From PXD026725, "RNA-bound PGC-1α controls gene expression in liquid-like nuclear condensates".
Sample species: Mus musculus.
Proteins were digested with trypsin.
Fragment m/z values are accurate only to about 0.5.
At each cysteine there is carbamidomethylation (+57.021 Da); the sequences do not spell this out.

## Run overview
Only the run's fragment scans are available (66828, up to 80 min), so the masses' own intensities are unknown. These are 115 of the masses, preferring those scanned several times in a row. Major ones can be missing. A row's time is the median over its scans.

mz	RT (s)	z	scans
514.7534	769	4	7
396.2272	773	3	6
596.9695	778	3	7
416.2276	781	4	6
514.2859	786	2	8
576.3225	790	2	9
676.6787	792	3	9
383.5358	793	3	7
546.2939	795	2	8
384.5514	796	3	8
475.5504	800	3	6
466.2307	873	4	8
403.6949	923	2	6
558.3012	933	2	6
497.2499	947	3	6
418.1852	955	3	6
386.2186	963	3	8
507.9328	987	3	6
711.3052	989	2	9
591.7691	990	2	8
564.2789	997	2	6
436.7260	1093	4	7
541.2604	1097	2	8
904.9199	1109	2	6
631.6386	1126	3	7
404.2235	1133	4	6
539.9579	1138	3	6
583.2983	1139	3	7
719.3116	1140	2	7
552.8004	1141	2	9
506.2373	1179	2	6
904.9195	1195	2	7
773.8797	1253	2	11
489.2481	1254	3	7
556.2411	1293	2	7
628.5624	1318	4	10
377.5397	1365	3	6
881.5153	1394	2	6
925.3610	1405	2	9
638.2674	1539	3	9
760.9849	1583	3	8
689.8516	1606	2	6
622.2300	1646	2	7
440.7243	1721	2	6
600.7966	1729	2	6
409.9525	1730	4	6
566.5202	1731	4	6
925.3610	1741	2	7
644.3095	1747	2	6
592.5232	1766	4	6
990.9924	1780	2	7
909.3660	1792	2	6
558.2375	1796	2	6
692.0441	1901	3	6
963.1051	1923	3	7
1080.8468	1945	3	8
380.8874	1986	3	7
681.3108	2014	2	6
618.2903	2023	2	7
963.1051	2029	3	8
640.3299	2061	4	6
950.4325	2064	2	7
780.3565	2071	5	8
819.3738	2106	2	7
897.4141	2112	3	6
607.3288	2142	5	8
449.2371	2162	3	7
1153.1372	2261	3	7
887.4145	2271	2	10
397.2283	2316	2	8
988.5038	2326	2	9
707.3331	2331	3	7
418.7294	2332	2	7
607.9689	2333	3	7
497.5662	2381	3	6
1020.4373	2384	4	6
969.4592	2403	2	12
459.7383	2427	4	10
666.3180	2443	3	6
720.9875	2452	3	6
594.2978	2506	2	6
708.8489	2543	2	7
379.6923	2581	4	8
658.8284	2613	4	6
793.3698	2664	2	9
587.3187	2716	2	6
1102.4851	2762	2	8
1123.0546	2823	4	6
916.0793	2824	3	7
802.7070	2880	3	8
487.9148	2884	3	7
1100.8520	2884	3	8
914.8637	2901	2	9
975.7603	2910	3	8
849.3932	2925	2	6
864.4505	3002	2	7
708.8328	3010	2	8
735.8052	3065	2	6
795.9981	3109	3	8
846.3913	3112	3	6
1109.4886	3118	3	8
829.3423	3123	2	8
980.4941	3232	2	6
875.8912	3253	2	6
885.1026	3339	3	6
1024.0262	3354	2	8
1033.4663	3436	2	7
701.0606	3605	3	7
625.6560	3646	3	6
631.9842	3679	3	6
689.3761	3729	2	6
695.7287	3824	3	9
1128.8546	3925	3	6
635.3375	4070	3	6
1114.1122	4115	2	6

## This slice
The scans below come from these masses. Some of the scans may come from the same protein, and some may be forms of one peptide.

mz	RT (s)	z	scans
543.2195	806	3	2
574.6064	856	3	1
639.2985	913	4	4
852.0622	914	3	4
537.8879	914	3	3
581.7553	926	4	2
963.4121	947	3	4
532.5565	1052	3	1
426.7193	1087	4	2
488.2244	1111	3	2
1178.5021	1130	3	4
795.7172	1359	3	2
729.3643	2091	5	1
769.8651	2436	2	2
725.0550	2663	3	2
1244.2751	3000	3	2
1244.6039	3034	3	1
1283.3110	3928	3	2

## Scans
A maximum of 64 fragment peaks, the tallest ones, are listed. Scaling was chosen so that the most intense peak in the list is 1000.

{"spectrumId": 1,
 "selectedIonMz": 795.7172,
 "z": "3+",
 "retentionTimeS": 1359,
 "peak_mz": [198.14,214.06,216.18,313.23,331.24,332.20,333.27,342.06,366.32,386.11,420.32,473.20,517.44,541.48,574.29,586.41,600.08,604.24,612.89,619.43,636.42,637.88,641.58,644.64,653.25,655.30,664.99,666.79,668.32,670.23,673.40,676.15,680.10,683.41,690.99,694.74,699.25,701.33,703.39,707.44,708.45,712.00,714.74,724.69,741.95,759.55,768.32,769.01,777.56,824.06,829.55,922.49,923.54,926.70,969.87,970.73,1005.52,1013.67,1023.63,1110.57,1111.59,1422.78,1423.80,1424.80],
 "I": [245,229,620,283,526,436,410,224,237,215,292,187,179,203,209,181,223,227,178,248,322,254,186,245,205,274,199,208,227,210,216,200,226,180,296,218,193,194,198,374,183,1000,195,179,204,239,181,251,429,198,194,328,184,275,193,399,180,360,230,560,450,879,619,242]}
Interpretation: SGSQSSTSQLPSKSTSQASESSVK (confident)
Source protein: CDKN2A-interacting protein (Cdkn2aip, Q8BI72)
Labelled peaks: 712.00 is y14++ | 1422.78 is y14 | 1423.80 is y14 isotope | 1110.57 is y11 | 1111.59 is y11 isotope | 333.27 is y3 | 707.44 is y7 | 1013.67 is y20++ | 922.49 is y9 | 636.42 is y6 | 420.32 is y4 | 926.70 is y18++ | 759.55 is y15-H2O++ | 1023.63 is y10 | 214.06 is b3-H2O | 574.29 is b12++ | 676.15 is y20+++ | 923.54 is y9 isotope | 708.45 is y7 isotope | 768.32 is y15++ | 1005.52 is y10-H2O

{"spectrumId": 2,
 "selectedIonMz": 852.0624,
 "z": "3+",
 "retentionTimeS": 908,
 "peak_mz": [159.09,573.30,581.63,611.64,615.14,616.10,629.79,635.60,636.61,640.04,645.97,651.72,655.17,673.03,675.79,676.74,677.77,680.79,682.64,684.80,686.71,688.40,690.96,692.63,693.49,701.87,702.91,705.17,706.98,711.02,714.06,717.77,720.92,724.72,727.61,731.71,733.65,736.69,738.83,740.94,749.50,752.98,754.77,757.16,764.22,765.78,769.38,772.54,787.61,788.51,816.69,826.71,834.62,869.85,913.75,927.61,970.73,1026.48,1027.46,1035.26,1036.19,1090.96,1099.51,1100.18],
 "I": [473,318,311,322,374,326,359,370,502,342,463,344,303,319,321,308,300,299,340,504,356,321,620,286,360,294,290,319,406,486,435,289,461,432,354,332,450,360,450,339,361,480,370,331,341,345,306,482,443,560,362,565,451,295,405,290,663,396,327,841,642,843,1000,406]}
Interpretation: SAAQQENSSPSRGSSTKSESGGTSAR (probable)
Source protein: CDKN2A-interacting protein (Cdkn2aip, Q8BI72)
Labelled peaks: 1035.26 is y21++ | 970.73 is y20++ | 826.71 is y17++ | 788.51 is b16++ | 159.09 is b2 | 913.75 is y19++ | 615.14 is b6 | 764.22 is y8 | 869.85 is y18++ | 701.87 is b22-H2O+++

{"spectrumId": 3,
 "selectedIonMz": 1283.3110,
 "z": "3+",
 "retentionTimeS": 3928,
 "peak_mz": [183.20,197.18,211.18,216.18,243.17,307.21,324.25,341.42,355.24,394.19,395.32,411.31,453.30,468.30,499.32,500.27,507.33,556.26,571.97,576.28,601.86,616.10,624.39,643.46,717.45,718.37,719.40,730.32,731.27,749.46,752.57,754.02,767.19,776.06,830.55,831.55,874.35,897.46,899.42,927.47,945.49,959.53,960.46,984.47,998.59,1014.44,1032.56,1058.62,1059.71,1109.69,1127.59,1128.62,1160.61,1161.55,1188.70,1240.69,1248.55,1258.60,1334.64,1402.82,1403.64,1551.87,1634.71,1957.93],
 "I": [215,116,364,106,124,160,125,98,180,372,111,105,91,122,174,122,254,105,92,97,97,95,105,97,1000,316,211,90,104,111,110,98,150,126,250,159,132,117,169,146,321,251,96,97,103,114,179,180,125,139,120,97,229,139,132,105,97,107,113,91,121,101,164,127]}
Interpretation: KGALEGSSGSASQSSSEIEVPLLGSSGSAEVELPLLSCK (confident)
Source protein: CDKN2A-interacting protein (Cdkn2aip, Q8BI72)
Labelled peaks: 717.45 is y6 | 394.19 is y3 | 945.49 is b11 | 718.37 is y6 isotope | 507.33 is y4 | 959.53 is y8 | 830.55 is y7 | 1160.61 is b13 | 1058.62 is y9 | 1032.56 is b12 | 499.32 is b5 | 307.21 is y2 | 831.55 is y7 isotope | 927.47 is b11-H2O | 1161.55 is b13 isotope | 874.35 is b10 or y17++ | 776.06 is b17++ | 1059.71 is y9 isotope | 1403.64 is b16-H2O | 1127.59 is b24-H2O++ | 1014.44 is b12-H2O | 1334.64 is b15 | 395.32 is y3 isotope | 1258.60 is y11 | 1240.69 is y11-H2O | 556.26 is b6 | 624.39 is b14++ | 643.46 is b7 | 960.46 is y8 isotope | 1402.82 is y13 | 730.32 is b8

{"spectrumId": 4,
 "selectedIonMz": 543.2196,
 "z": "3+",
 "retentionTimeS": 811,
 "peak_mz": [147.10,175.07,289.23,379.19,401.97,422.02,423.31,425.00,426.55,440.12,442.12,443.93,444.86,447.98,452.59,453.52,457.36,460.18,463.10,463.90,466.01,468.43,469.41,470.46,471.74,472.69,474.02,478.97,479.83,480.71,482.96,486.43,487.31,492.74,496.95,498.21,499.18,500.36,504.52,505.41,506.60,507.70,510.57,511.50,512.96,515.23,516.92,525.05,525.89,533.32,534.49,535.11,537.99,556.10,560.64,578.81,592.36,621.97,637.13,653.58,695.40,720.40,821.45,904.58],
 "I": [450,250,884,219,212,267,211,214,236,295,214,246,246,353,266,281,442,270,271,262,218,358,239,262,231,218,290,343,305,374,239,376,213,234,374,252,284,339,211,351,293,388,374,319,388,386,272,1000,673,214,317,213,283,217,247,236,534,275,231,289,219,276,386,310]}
Interpretation: SSM[Oxidation]NSHM[Oxidation]TQSTDNR (confident)
Source protein: CDKN2A-interacting protein (Cdkn2aip, Q8BI72)
Labelled peaks: 289.23 is y2 | 592.36 is y5 | 147.10 is a2 | 821.45 is y7 | 505.41 is y4 | 720.40 is y6 | 175.07 is b2 or y1

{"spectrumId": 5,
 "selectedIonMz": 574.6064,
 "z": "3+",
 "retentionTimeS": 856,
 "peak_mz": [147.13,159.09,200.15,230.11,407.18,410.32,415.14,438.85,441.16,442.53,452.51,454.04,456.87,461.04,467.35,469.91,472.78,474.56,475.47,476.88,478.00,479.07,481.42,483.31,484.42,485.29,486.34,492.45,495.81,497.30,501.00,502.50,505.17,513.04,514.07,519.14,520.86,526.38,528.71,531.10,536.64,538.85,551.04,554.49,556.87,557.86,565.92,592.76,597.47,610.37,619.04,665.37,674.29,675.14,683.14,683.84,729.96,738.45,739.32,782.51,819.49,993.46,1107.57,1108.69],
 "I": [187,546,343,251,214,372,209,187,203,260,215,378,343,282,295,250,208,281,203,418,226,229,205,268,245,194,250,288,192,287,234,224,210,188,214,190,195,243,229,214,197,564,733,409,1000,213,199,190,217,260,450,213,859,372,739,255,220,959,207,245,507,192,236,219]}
Against scan 2, this peptide measures about 832.37 Da lighter. The peaks in common include scan 2's b2. Moved by the same mass, divided by the ion's charge: that scan's y17++ to 410.32 (y8++ here), y18++ to 454.04 (y9++ here), y19++ to 497.30 (y10++ here), y20++ to 554.49 (y11++ here), y21++ to 619.04 (y12++ here).
Interpretation: SAAQQENSSPSRGSSTK (confident)
Source protein: CDKN2A-interacting protein (Cdkn2aip, Q8BI72)
Labelled peaks: 683.14 is y13++ | 159.09 is b2 | 819.49 is y8 | 619.04 is y12++ | 554.49 is y11++ | 454.04 is y9++ | 410.32 is y8++ | 497.30 is y10++ | 230.11 is b3 | 486.34 is b5 | 782.51 is y15++ | 1107.57 is y11 | 501.00 is b10++ | 479.07 is y5 | 452.51 is b9++ | 993.46 is y10 | 147.13 is y1

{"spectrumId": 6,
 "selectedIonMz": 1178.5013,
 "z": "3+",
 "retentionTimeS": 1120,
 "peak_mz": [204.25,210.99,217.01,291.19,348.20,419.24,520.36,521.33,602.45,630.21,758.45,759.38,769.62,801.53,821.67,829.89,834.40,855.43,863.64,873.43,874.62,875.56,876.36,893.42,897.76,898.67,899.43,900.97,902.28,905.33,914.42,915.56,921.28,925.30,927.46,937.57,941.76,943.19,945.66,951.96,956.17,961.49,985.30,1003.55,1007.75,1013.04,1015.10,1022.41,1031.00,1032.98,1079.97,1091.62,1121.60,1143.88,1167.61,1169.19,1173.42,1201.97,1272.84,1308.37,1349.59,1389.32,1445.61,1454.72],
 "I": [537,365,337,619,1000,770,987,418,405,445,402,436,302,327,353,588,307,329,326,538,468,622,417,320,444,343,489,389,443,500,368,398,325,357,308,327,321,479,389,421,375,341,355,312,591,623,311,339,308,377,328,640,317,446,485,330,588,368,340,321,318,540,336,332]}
Interpretation: SSSSGSHQDSATSEGDRSVCSQSSSNSSQVTAGSGK (probable)
Source protein: CDKN2A-interacting protein (Cdkn2aip, Q8BI72)
Labelled peaks: 348.20 is y4 | 520.36 is y6 | 419.24 is y5 | 291.19 is y3 | 1007.75 is y20++ | 873.43 is b9 | 204.25 is y2 | 630.21 is b7 | 521.33 is y6 isotope | 758.45 is b8 | 900.97 is b27+++ | 1201.97 is y24++ | 801.53 is y24+++ | 921.28 is y10 | 834.40 is y9

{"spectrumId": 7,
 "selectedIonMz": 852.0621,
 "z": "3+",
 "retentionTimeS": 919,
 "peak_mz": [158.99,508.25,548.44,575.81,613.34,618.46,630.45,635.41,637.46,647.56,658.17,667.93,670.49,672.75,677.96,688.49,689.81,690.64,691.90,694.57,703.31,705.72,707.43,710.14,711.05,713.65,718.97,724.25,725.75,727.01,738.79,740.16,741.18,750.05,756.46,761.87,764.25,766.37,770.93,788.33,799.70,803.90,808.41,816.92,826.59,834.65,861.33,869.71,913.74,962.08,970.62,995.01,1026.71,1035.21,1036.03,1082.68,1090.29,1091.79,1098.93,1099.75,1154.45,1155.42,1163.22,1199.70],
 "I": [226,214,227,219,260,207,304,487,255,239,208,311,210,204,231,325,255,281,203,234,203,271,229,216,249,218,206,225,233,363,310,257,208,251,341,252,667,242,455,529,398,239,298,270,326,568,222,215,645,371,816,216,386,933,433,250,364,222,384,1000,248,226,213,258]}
Same precursor as scan 2 and at about the same time. Recurring here: scan 2's b2, b16++, y8, y17++, y19++, y20++ and y21++.
Interpretation: SAAQQENSSPSRGSSTKSESGGTSAR (confident)
Source protein: CDKN2A-interacting protein (Cdkn2aip, Q8BI72)
Labelled peaks: 1035.21 is y21++ | 970.62 is y20++ | 764.25 is y8 | 913.74 is y19++ | 788.33 is b16++ | 635.41 is y7 | 799.70 is y24+++ | 1098.93 is y22++ | 826.59 is y17++ | 690.64 is y21+++ | 647.56 is y20+++ or y14-H2O++ | 694.57 is b14++ | 548.44 is y6 | 158.99 is b2 | 995.01 is b20-H2O++ | 1163.22 is y23++

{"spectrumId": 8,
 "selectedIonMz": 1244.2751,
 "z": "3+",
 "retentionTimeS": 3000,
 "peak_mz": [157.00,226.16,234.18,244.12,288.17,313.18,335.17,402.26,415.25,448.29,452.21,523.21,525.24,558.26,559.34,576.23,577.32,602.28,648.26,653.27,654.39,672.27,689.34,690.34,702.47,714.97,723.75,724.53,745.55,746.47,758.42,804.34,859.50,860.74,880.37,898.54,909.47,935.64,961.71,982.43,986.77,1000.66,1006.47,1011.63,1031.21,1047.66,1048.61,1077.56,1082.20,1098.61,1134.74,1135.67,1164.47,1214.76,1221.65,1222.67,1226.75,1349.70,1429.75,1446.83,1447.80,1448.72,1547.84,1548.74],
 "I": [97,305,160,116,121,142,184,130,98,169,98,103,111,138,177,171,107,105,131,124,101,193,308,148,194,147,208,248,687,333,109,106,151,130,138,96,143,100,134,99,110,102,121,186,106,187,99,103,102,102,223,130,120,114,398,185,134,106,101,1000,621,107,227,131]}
Interpretation: SSSEANISSSVSKNSSSSGSSLLTPQSSSTNPSLLTSK (probable)
Source protein: CDKN2A-interacting protein (Cdkn2aip, Q8BI72)
Labelled peaks: 1446.83 is y14 | 745.55 is y7 | 1447.80 is y14 isotope | 1221.65 is y12 | 746.47 is y7 isotope | 689.34 is b7 | 1547.84 is y15 | 1134.74 is y11 or b24-NH3++ | 672.27 is b7-NH3 | 1047.66 is y10 | 1222.67 is y12 isotope | 335.17 is y3 | 576.23 is b6 | 448.29 is y4 | 234.18 is y2 | 859.50 is y8 | 690.34 is b7 isotope | 558.26 is b6-H2O | 1548.74 is y15 isotope | 244.12 is b3-H2O | 758.42 is b8-H2O | 1349.70 is y13 | 1429.75 is y14-NH3 | 1048.61 is y10 isotope | 157.00 is b2-H2O

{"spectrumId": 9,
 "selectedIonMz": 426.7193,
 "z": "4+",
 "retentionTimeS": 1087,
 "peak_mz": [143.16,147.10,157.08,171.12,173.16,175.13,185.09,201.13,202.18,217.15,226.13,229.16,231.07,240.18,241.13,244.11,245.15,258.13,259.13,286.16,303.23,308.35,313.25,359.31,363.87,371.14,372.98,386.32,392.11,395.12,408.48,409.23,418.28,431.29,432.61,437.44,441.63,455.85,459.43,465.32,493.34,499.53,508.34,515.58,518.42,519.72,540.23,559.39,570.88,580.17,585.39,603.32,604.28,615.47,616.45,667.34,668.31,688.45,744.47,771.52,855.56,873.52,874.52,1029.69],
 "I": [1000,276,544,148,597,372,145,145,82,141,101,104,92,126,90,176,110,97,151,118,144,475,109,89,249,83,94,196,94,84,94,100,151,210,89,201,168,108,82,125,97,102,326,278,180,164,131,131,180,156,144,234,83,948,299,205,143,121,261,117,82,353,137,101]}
Interpretation: GISSSNEGVEEPSKKR (confident)
Source protein: CDKN2A-interacting protein (Cdkn2aip, Q8BI72)
Labelled peaks: 143.16 is a2 | 615.47 is y5 | 173.16 is b4++ | 157.08 is y1-H2O | 308.35 is y5++ | 175.13 is y1 | 873.52 is y7 | 616.45 is y5 isotope | 515.58 is y9++ | 744.47 is y6 | 431.29 is y3 | 437.44 is y7++ | 518.42 is y4 | 580.17 is y10++ | 171.12 is b2 | 303.23 is y2 | 874.52 is y7 isotope | 240.18 is b3-H2O | 1029.69 is y9 | 258.13 is b3 | 372.98 is y6++

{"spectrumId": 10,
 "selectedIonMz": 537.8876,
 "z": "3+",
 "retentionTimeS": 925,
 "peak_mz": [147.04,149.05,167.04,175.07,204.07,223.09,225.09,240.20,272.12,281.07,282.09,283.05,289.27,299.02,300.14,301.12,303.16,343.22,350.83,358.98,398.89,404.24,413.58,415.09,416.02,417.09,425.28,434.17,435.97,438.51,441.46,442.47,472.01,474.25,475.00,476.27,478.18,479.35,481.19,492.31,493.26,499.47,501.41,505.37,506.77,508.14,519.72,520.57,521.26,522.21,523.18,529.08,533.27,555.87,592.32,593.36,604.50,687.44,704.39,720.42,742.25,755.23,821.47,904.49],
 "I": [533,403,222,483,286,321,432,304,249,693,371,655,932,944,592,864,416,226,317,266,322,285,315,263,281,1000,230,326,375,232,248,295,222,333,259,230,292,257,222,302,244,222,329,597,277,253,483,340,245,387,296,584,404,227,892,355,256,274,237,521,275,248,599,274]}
Against scan 4, this peptide measures about 16.00 Da lighter. Recurring here: that scan's y2, y4, y5, y6 and y7.
Interpretation: SSM[Oxidation]NSHMTQSTDNR (possible); alternatively SSMNSHM[Oxidation]TQSTDNR (unlikely)
Source protein: CDKN2A-interacting protein (Cdkn2aip, Q8BI72)
Labelled peaks under the best match: 289.27 is y2 | 592.32 is y5 | 821.47 is y7 | 505.37 is y4 | 147.04 is a2 | 720.42 is y6 | 175.07 is y1 or b2 | 593.36 is y5 isotope | 404.24 is y3 | 272.12 is y2-NH3

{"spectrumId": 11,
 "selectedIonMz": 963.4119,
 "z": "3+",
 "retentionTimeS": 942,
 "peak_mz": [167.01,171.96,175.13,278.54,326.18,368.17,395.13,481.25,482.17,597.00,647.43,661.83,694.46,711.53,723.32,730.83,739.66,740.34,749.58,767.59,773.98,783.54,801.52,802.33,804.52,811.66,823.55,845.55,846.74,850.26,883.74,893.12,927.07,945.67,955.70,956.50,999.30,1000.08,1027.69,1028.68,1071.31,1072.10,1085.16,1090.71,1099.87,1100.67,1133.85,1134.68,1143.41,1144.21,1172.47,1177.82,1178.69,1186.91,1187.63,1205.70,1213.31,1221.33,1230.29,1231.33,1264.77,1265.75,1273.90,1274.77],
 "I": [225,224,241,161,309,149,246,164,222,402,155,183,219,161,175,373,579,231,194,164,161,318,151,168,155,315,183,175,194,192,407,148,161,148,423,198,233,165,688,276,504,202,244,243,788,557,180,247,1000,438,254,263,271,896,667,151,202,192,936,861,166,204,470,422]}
Interpretation: GGGGNSSSSGSGSGSGSGSPSTGSSGSSSSPGARR (confident)
Source protein: Aspartyl/asparaginyl beta-hydroxylase (Asph, Q8BSY0)
Labelled peaks: 1143.41 is y27++ | 1230.29 is y29++ | 1186.91 is y28++ | 1099.87 is y26++ | 1027.69 is y24++ | 739.66 is y16++ | 1071.31 is y25++ | 1273.90 is y30++ | 955.70 is y22++ | 883.74 is y20++ | 597.00 is y13++ | 811.66 is y18++ | 1090.71 is y26-H2O++ | 175.13 is y1 | 999.30 is y23++ | 171.96 is b3 | 1264.77 is y30-H2O++ | 773.98 is y17-H2O++ | 927.07 is y21++ | 647.43 is y14++

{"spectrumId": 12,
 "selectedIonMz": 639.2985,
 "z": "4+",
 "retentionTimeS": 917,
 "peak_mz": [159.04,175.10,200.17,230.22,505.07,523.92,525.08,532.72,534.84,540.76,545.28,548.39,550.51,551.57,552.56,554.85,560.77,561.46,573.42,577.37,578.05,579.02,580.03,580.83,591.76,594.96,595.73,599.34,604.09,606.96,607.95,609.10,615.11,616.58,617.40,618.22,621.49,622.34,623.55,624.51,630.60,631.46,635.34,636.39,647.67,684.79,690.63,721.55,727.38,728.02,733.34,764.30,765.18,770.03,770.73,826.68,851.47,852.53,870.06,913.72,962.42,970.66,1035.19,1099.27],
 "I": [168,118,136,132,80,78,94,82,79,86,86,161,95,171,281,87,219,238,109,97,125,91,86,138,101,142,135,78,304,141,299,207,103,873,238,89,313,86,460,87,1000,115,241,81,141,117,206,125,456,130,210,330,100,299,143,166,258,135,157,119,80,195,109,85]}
The same neutral mass as scan 7, at another charge and at about the same time. The peaks in common include that scan's y7, y8, y17++, y19++, y20++, y21++, y21+++ and y22++.
Interpretation: SAAQQENSSPSRGSSTKSESGGTSAR (confident)
Source protein: CDKN2A-interacting protein (Cdkn2aip, Q8BI72)
Labelled peaks: 764.30 is y8 | 851.47 is y9 | 635.34 is y7 | 733.34 is y22+++ | 690.63 is y21+++ | 970.66 is y20++ | 551.57 is y17+++ | 159.04 is b2 | 826.68 is y17++ | 548.39 is y6 | 870.06 is y18++ | 230.22 is b3 | 913.72 is y19++ | 175.10 is y1 | 1035.19 is y21++ | 615.11 is b6 | 765.18 is y8 isotope | 1099.27 is y22++ | 636.39 is y7 isotope

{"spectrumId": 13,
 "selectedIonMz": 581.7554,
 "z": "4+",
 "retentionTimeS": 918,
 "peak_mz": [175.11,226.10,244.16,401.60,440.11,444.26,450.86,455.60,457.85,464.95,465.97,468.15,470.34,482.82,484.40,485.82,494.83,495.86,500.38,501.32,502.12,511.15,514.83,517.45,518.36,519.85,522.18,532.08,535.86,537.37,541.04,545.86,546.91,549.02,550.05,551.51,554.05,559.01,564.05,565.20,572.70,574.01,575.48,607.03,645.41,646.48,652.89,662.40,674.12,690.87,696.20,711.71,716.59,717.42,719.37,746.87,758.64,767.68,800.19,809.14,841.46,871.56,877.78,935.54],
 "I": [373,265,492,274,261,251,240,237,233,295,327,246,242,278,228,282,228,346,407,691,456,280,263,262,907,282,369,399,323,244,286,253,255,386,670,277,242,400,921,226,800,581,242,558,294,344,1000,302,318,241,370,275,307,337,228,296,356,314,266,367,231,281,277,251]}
Interpretation: SSMNSHM[Oxidation]TQSTDNRQQSGSPK (likely); alternatively SSM[Oxidation]NSHMTQSTDNRQQSGSPK (unlikely)
Source protein: CDKN2A-interacting protein (Cdkn2aip, Q8BI72)
Labelled peaks under the best match: 652.89 is y12++ | 244.16 is y2 | 559.01 is y10++ | 532.08 is b14+++ | 175.11 is b2 | 646.48 is b17+++ | 767.68 is y14++ | 662.40 is b12++ | 226.10 is y2-H2O | 444.26 is y8++ | 719.37 is b13++

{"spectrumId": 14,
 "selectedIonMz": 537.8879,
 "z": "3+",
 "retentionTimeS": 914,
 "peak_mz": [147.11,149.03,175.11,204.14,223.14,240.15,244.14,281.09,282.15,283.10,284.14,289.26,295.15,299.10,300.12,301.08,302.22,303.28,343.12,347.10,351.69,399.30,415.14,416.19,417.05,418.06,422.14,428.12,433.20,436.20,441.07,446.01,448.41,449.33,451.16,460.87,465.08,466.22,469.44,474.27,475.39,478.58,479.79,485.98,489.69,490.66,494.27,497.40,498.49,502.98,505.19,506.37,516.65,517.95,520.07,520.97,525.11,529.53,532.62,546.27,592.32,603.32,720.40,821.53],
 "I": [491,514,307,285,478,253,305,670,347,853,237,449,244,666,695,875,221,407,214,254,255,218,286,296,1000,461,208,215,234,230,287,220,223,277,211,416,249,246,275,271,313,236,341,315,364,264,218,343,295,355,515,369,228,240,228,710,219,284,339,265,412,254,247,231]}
Relative to scan 4, the neutral mass is about 16.00 Da lighter. The peaks in common include scan 4's y2, y4, y5, y6 and y7.
Interpretation: SSM[Oxidation]NSHMTQSTDNR (possible); alternatively SSMNSHM[Oxidation]TQSTDNR (possible)
Source protein: CDKN2A-interacting protein (Cdkn2aip, Q8BI72)
Labelled peaks under the best match: 505.19 is y4 | 147.11 is a2 | 289.26 is y2 | 592.32 is y5 | 175.11 is y1 or b2 | 720.40 is y6 | 821.53 is y7 | 436.20 is b4

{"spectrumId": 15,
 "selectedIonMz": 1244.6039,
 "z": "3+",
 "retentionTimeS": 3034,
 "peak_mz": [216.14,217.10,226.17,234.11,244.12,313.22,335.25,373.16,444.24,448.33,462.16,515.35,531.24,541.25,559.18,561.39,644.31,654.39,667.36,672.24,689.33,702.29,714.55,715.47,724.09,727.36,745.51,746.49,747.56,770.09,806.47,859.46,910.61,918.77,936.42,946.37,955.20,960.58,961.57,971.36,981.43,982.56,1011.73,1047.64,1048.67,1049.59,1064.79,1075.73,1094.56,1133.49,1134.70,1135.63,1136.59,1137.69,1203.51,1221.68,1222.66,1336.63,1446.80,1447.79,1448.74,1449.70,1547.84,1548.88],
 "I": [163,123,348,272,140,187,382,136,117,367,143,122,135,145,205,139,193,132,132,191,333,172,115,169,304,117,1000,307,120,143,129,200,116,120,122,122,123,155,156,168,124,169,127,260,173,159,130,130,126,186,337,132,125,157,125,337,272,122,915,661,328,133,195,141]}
Against scan 8, the neutral mass is about 0.99 Da heavier. Recurring here: scan 8's y3, y4, y7, y8, y10, y12, y14 and y15.
Interpretation: SSSEANISSSVSKN[Deamidated]SSSSGSSLLTPQSSSTNPSLLTSK (possible)
Source protein: CDKN2A-interacting protein (Cdkn2aip, Q8BI72), if the peptide is right
Labelled peaks: 745.51 is y7 | 1446.80 is y14 | 1447.79 is y14 isotope | 335.25 is y3 | 448.33 is y4 | 1134.70 is y11 | 1221.68 is y12 | 689.33 is b7 | 746.49 is y7 isotope | 724.09 is y14++ | 1222.66 is y12 isotope | 234.11 is y2 or a3 | 1047.64 is y10 | 859.46 is y8 | 1547.84 is y15 | 672.24 is b7-NH3 | 1133.49 is y23++ | 1048.67 is y10 isotope | 216.14 is y2-H2O | 960.58 is y9 | 462.16 is b5 | 1548.88 is y15 isotope | 244.12 is b3-H2O | 561.39 is y5 | 373.16 is b4-H2O | 1135.63 is y11 isotope | 936.42 is b20++ | 444.24 is b5-H2O

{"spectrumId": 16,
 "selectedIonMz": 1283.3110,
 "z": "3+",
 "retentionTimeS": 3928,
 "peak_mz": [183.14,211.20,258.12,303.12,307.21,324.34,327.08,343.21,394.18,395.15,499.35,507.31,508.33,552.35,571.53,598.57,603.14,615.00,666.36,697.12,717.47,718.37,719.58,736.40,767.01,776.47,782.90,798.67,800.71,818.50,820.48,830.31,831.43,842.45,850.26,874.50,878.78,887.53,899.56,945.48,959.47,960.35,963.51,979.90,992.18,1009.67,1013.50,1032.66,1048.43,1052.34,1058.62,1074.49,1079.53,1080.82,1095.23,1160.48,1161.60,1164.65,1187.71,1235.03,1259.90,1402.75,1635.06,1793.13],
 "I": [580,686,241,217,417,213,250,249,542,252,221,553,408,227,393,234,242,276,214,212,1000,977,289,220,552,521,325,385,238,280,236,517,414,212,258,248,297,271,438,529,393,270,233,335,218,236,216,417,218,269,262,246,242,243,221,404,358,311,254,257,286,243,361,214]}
Same precursor as scan 3 and at about the same time. The peaks in common include scan 3's y2, y3, y4, y6, y7, y8, y9 and y13.
Interpretation: KGALEGSSGSASQSSSEIEVPLLGSSGSAEVELPLLSCK (probable)
Source protein: CDKN2A-interacting protein (Cdkn2aip, Q8BI72)
Labelled peaks: 717.47 is y6 | 507.31 is y4 | 394.18 is y3 | 945.48 is b11 | 830.31 is y7 | 1032.66 is b12 | 307.21 is y2 | 1160.48 is b13 | 959.47 is y8 | 1161.60 is b13 isotope | 960.35 is y8 isotope | 1058.62 is y9 | 1187.71 is y10 | 874.50 is b10 | 1402.75 is y13 | 499.35 is b5

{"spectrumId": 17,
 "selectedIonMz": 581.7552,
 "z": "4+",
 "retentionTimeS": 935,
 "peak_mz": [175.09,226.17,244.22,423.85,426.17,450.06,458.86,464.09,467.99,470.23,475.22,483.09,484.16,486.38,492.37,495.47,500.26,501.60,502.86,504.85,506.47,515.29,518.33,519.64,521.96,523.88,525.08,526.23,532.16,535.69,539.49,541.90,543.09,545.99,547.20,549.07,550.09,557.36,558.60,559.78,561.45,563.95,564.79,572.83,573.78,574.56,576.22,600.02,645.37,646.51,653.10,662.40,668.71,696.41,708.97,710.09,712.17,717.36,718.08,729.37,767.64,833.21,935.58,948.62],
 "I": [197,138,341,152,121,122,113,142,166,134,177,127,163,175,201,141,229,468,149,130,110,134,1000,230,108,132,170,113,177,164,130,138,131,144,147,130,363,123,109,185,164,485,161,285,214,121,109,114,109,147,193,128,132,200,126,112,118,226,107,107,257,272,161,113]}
Interpretation: SSM[Oxidation]NSHMTQSTDNRQQSGSPK (possible); alternatively SSMNSHM[Oxidation]TQSTDNRQQSGSPK (possible)
Source protein: CDKN2A-interacting protein (Cdkn2aip, Q8BI72)
Labelled peaks under the best match: 501.60 is y9++ | 244.22 is y2 | 833.21 is y15++ | 767.64 is y14++ | 175.09 is b2 | 653.10 is y12++ | 475.22 is y5 | 226.17 is y2-H2O | 662.40 is b12++

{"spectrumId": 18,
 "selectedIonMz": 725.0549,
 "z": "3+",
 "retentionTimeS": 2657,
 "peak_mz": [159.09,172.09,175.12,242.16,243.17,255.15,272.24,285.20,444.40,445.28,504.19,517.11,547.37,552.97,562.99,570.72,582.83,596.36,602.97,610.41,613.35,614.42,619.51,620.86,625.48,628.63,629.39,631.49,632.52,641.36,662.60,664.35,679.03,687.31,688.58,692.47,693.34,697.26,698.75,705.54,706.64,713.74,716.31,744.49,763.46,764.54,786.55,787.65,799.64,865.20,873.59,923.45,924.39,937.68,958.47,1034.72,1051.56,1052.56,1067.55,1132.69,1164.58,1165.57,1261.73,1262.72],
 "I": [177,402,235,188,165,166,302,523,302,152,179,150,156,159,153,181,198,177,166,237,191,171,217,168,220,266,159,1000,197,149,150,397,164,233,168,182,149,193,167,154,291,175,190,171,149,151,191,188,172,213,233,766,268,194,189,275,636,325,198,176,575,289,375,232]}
Interpretation: WLKEGGQLPPGHSVQDGVLR (confident)
Source protein: Basement membrane-specific heparan sulfate proteoglycan core protein (Hspg2, Q05793)
Labelled peaks: 631.49 is y12++ | 1164.58 is y11 | 1261.73 is y12 | 272.24 is a2 | 444.40 is y4 | 1165.57 is y11 isotope | 175.12 is y1 | 687.31 is y6 | 873.59 is y8 or y17++ | 1262.72 is y12 isotope | 625.48 is y18+++ | 1067.55 is y10 | 937.68 is y18++ | 786.55 is y7 | 596.36 is b5-H2O or b17+++ | 159.09 is Imm-W

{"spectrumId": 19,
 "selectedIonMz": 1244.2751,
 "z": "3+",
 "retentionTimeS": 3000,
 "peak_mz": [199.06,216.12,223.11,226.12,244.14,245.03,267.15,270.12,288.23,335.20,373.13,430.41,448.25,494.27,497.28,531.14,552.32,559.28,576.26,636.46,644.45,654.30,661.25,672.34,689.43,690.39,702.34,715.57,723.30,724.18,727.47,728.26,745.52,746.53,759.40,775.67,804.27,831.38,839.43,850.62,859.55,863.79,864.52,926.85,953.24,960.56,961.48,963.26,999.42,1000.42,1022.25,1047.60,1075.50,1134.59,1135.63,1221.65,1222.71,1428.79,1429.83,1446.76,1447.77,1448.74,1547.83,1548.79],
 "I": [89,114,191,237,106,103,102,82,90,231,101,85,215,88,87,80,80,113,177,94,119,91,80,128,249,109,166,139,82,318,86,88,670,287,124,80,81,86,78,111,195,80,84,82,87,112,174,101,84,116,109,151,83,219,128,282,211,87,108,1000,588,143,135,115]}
The same precursor as scan 8 and at about the same time. Recurring here: that scan's y3, y4, y7, y8, y10, y12, y14 and y15.
Interpretation: SSSEANISSSVSKNSSSSGSSLLTPQSSSTNPSLLTSK (probable)
Source protein: CDKN2A-interacting protein (Cdkn2aip, Q8BI72)
Labelled peaks: 1446.76 is y14 | 745.52 is y7 | 1447.77 is y14 isotope | 724.18 is y14++ | 746.53 is y7 isotope | 1221.65 is y12 | 689.43 is b7 | 335.20 is y3 | 1134.59 is y11 | 448.25 is y4 | 1222.71 is y12 isotope | 859.55 is y8 | 576.26 is b6 | 1047.60 is y10 | 1547.83 is y15 | 1135.63 is y11 isotope | 672.34 is b7-NH3 | 759.40 is b8-NH3 | 1548.79 is y15 isotope | 216.12 is y2-H2O | 960.56 is y9 | 690.39 is b7 isotope | 244.14 is b3-H2O | 373.13 is b4-H2O | 1428.79 is y14-H2O | 727.47 is y7-H2O | 661.25 is a7

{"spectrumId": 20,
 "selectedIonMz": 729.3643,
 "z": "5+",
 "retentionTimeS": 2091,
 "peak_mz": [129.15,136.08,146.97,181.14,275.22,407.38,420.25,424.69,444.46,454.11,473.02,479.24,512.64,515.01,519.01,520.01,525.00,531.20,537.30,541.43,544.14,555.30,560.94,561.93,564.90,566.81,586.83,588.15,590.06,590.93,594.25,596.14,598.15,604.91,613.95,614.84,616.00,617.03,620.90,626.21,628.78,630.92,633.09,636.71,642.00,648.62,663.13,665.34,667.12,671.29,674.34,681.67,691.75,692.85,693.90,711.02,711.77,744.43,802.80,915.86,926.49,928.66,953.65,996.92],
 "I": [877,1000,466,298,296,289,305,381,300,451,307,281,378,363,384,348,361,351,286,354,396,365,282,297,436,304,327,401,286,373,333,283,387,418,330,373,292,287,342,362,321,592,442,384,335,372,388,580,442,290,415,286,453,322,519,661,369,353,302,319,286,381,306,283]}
Interpretation: SGASLGSVSQLAAKSGSQ[Deamidated]SSTSQLPSKSTSQASESSVK (unlikely); alternatively SGASLGSVSQ[Deamidated]LAAKSGSQSSTSQLPSKSTSQASESSVK (unlikely); alternatively SGASLGSVSQLAAKSGSQSSTSQ[Deamidated]LPSKSTSQASESSVK (unlikely)
Source protein: CDKN2A-interacting protein (Cdkn2aip, Q8BI72), if the peptide is right
Labelled peaks under the best match: 129.15 is y1-H2O | 146.97 is y1 | 420.25 is y4 | 275.22 is y5++ or a4 | 926.49 is y18++

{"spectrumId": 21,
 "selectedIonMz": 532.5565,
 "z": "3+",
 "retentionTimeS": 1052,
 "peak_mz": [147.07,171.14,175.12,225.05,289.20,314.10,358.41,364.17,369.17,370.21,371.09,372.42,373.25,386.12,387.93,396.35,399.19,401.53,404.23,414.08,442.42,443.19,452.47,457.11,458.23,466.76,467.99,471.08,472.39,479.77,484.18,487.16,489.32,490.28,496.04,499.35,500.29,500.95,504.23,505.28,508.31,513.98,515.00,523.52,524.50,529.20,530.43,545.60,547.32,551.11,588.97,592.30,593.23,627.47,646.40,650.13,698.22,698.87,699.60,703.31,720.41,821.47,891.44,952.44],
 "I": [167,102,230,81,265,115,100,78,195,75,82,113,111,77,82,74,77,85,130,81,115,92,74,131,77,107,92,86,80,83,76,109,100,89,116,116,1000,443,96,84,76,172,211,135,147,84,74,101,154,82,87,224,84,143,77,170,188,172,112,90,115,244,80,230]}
Against scan 4, this peptide measures about 31.99 Da lighter. Recurring here: scan 4's y2, y4, y5, y6 and y7.
Interpretation: SSMNSHMTQSTDNR (confident)
Source protein: CDKN2A-interacting protein (Cdkn2aip, Q8BI72)
Labelled peaks: 289.20 is y2 | 821.47 is y7 | 175.12 is y1 or b2 | 952.44 is y8 | 592.30 is y5 | 147.07 is a2 | 404.23 is y3 | 720.41 is y6 | 588.97 is y10++ | 593.23 is y5 isotope | 505.28 is y4 | 364.17 is y9+++ | 386.12 is y3-H2O

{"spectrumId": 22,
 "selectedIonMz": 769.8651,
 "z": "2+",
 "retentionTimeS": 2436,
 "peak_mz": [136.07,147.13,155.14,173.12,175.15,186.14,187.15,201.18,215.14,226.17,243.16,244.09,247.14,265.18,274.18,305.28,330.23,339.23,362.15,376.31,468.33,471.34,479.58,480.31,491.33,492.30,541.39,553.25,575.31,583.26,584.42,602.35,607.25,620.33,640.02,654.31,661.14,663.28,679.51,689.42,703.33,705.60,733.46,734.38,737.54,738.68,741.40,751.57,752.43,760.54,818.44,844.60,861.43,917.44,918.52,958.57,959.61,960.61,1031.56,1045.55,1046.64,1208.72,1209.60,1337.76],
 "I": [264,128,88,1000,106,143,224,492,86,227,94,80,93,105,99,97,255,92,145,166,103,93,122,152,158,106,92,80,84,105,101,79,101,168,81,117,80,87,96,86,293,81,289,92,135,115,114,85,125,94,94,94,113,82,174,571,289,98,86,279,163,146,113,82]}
Interpretation: SIEYSPQ[Deamidated]LEDASAK (possible); alternatively SIEYSPQLEDASAK selected as M+1 (unlikely)
Source protein: Basement membrane-specific heparan sulfate proteoglycan core protein (Hspg2, Q05793), if the peptide is right
Labelled peaks under the best match: 173.12 is a2 | 201.18 is b2 | 733.46 is y7 | 136.07 is Imm-Y | 330.23 is b3 | 620.33 is y6 | 376.31 is y4 | 491.33 is y5 | 480.31 is y9++ | 147.13 is y1 | 1209.60 is y11 | 305.28 is y3 | 734.38 is y7 isotope | 1031.56 is b9-NH3 | 661.14 is y12-H2O++ | 602.35 is y6-H2O

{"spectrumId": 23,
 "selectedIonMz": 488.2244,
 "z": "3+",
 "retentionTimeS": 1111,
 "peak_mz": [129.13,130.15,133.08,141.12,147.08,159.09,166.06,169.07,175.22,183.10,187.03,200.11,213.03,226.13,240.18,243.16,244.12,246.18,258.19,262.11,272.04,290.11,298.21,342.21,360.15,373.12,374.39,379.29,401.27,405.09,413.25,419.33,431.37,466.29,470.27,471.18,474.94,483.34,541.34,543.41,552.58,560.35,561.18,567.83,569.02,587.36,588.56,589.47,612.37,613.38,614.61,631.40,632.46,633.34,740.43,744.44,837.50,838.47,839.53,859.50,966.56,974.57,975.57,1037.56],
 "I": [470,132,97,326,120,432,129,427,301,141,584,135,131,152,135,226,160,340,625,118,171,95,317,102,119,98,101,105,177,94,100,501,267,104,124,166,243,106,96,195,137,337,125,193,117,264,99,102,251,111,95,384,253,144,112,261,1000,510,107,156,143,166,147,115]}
Interpretation: AQCEDDLAEKQR (confident)
Source protein: Aspartyl/asparaginyl beta-hydroxylase (Asph, Q8BSY0)
Labelled peaks: 631.40 is y5 | 560.35 is y4 | 175.22 is y1 | 431.37 is y3 | 744.44 is y6 | 543.41 is y9-H2O++ or y4-NH3 | 974.57 is y8 | 471.18 is b4-H2O | 859.50 is y7 | 183.10 is b2-NH3 | 552.58 is y9++ | 200.11 is b2 | 561.18 is y4 isotope | 360.15 is b3 or b6++ | 342.21 is b3-H2O

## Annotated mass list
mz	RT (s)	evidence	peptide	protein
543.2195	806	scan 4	SSM[Oxidation]NSHM[Oxidation]TQSTDNR	Cdkn2aip
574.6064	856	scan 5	SAAQQENSSPSRGSSTK	Cdkn2aip
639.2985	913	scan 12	SAAQQENSSPSRGSSTKSESGGTSAR	Cdkn2aip
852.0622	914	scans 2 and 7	SAAQQENSSPSRGSSTKSESGGTSAR	Cdkn2aip
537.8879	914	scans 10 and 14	SSM[Oxidation]NSHMTQSTDNR (site uncertain)	Cdkn2aip
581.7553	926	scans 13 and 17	SSMNSHM[Oxidation]TQSTDNRQQSGSPK (site uncertain)	Cdkn2aip
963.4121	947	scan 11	GGGGNSSSSGSGSGSGSGSPSTGSSGSSSSPGARR	Asph
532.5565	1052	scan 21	SSMNSHMTQSTDNR	Cdkn2aip
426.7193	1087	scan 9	GISSSNEGVEEPSKKR	Cdkn2aip
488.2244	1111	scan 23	AQCEDDLAEKQR	Asph
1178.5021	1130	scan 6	SSSSGSHQDSATSEGDRSVCSQSSSNSSQVTAGSGK	Cdkn2aip
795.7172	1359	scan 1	SGSQSSTSQLPSKSTSQASESSVK	Cdkn2aip
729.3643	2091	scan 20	SGASLGSVSQLAAKSGSQ[Deamidated]SSTSQLPSKSTSQASESSVK (only a guess)	Cdkn2aip, if the peptide is right
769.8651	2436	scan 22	SIEYSPQ[Deamidated]LEDASAK (only a guess)	Hspg2, if the peptide is right
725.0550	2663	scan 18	WLKEGGQLPPGHSVQDGVLR	Hspg2
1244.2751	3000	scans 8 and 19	SSSEANISSSVSKNSSSSGSSLLTPQSSSTNPSLLTSK	Cdkn2aip
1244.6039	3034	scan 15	SSSEANISSSVSKN[Deamidated]SSSSGSSLLTPQSSSTNPSLLTSK (uncertain)	Cdkn2aip, if the peptide is right
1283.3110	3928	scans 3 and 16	KGALEGSSGSASQSSSEIEVPLLGSSGSAEVELPLLSCK	Cdkn2aip

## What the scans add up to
- Scans 1, 2, 3, 4, 5, 6, 7, 8, 9, 10, 12, 13, 14, 16, 17, 19 and 21: 9 peptides of CDKN2A-interacting protein (Cdkn2aip, Q8BI72). These scans cover residues 122-137, 161-222, 244-303, 317-354 and 382-405 of its 563 residues. Scans 15 and 20 may belong here too.
- Scans 11 and 23: 2 peptides of Aspartyl/asparaginyl beta-hydroxylase (Asph, Q8BSY0). These scans cover residues 9-43 and 365-376 of its 741 residues.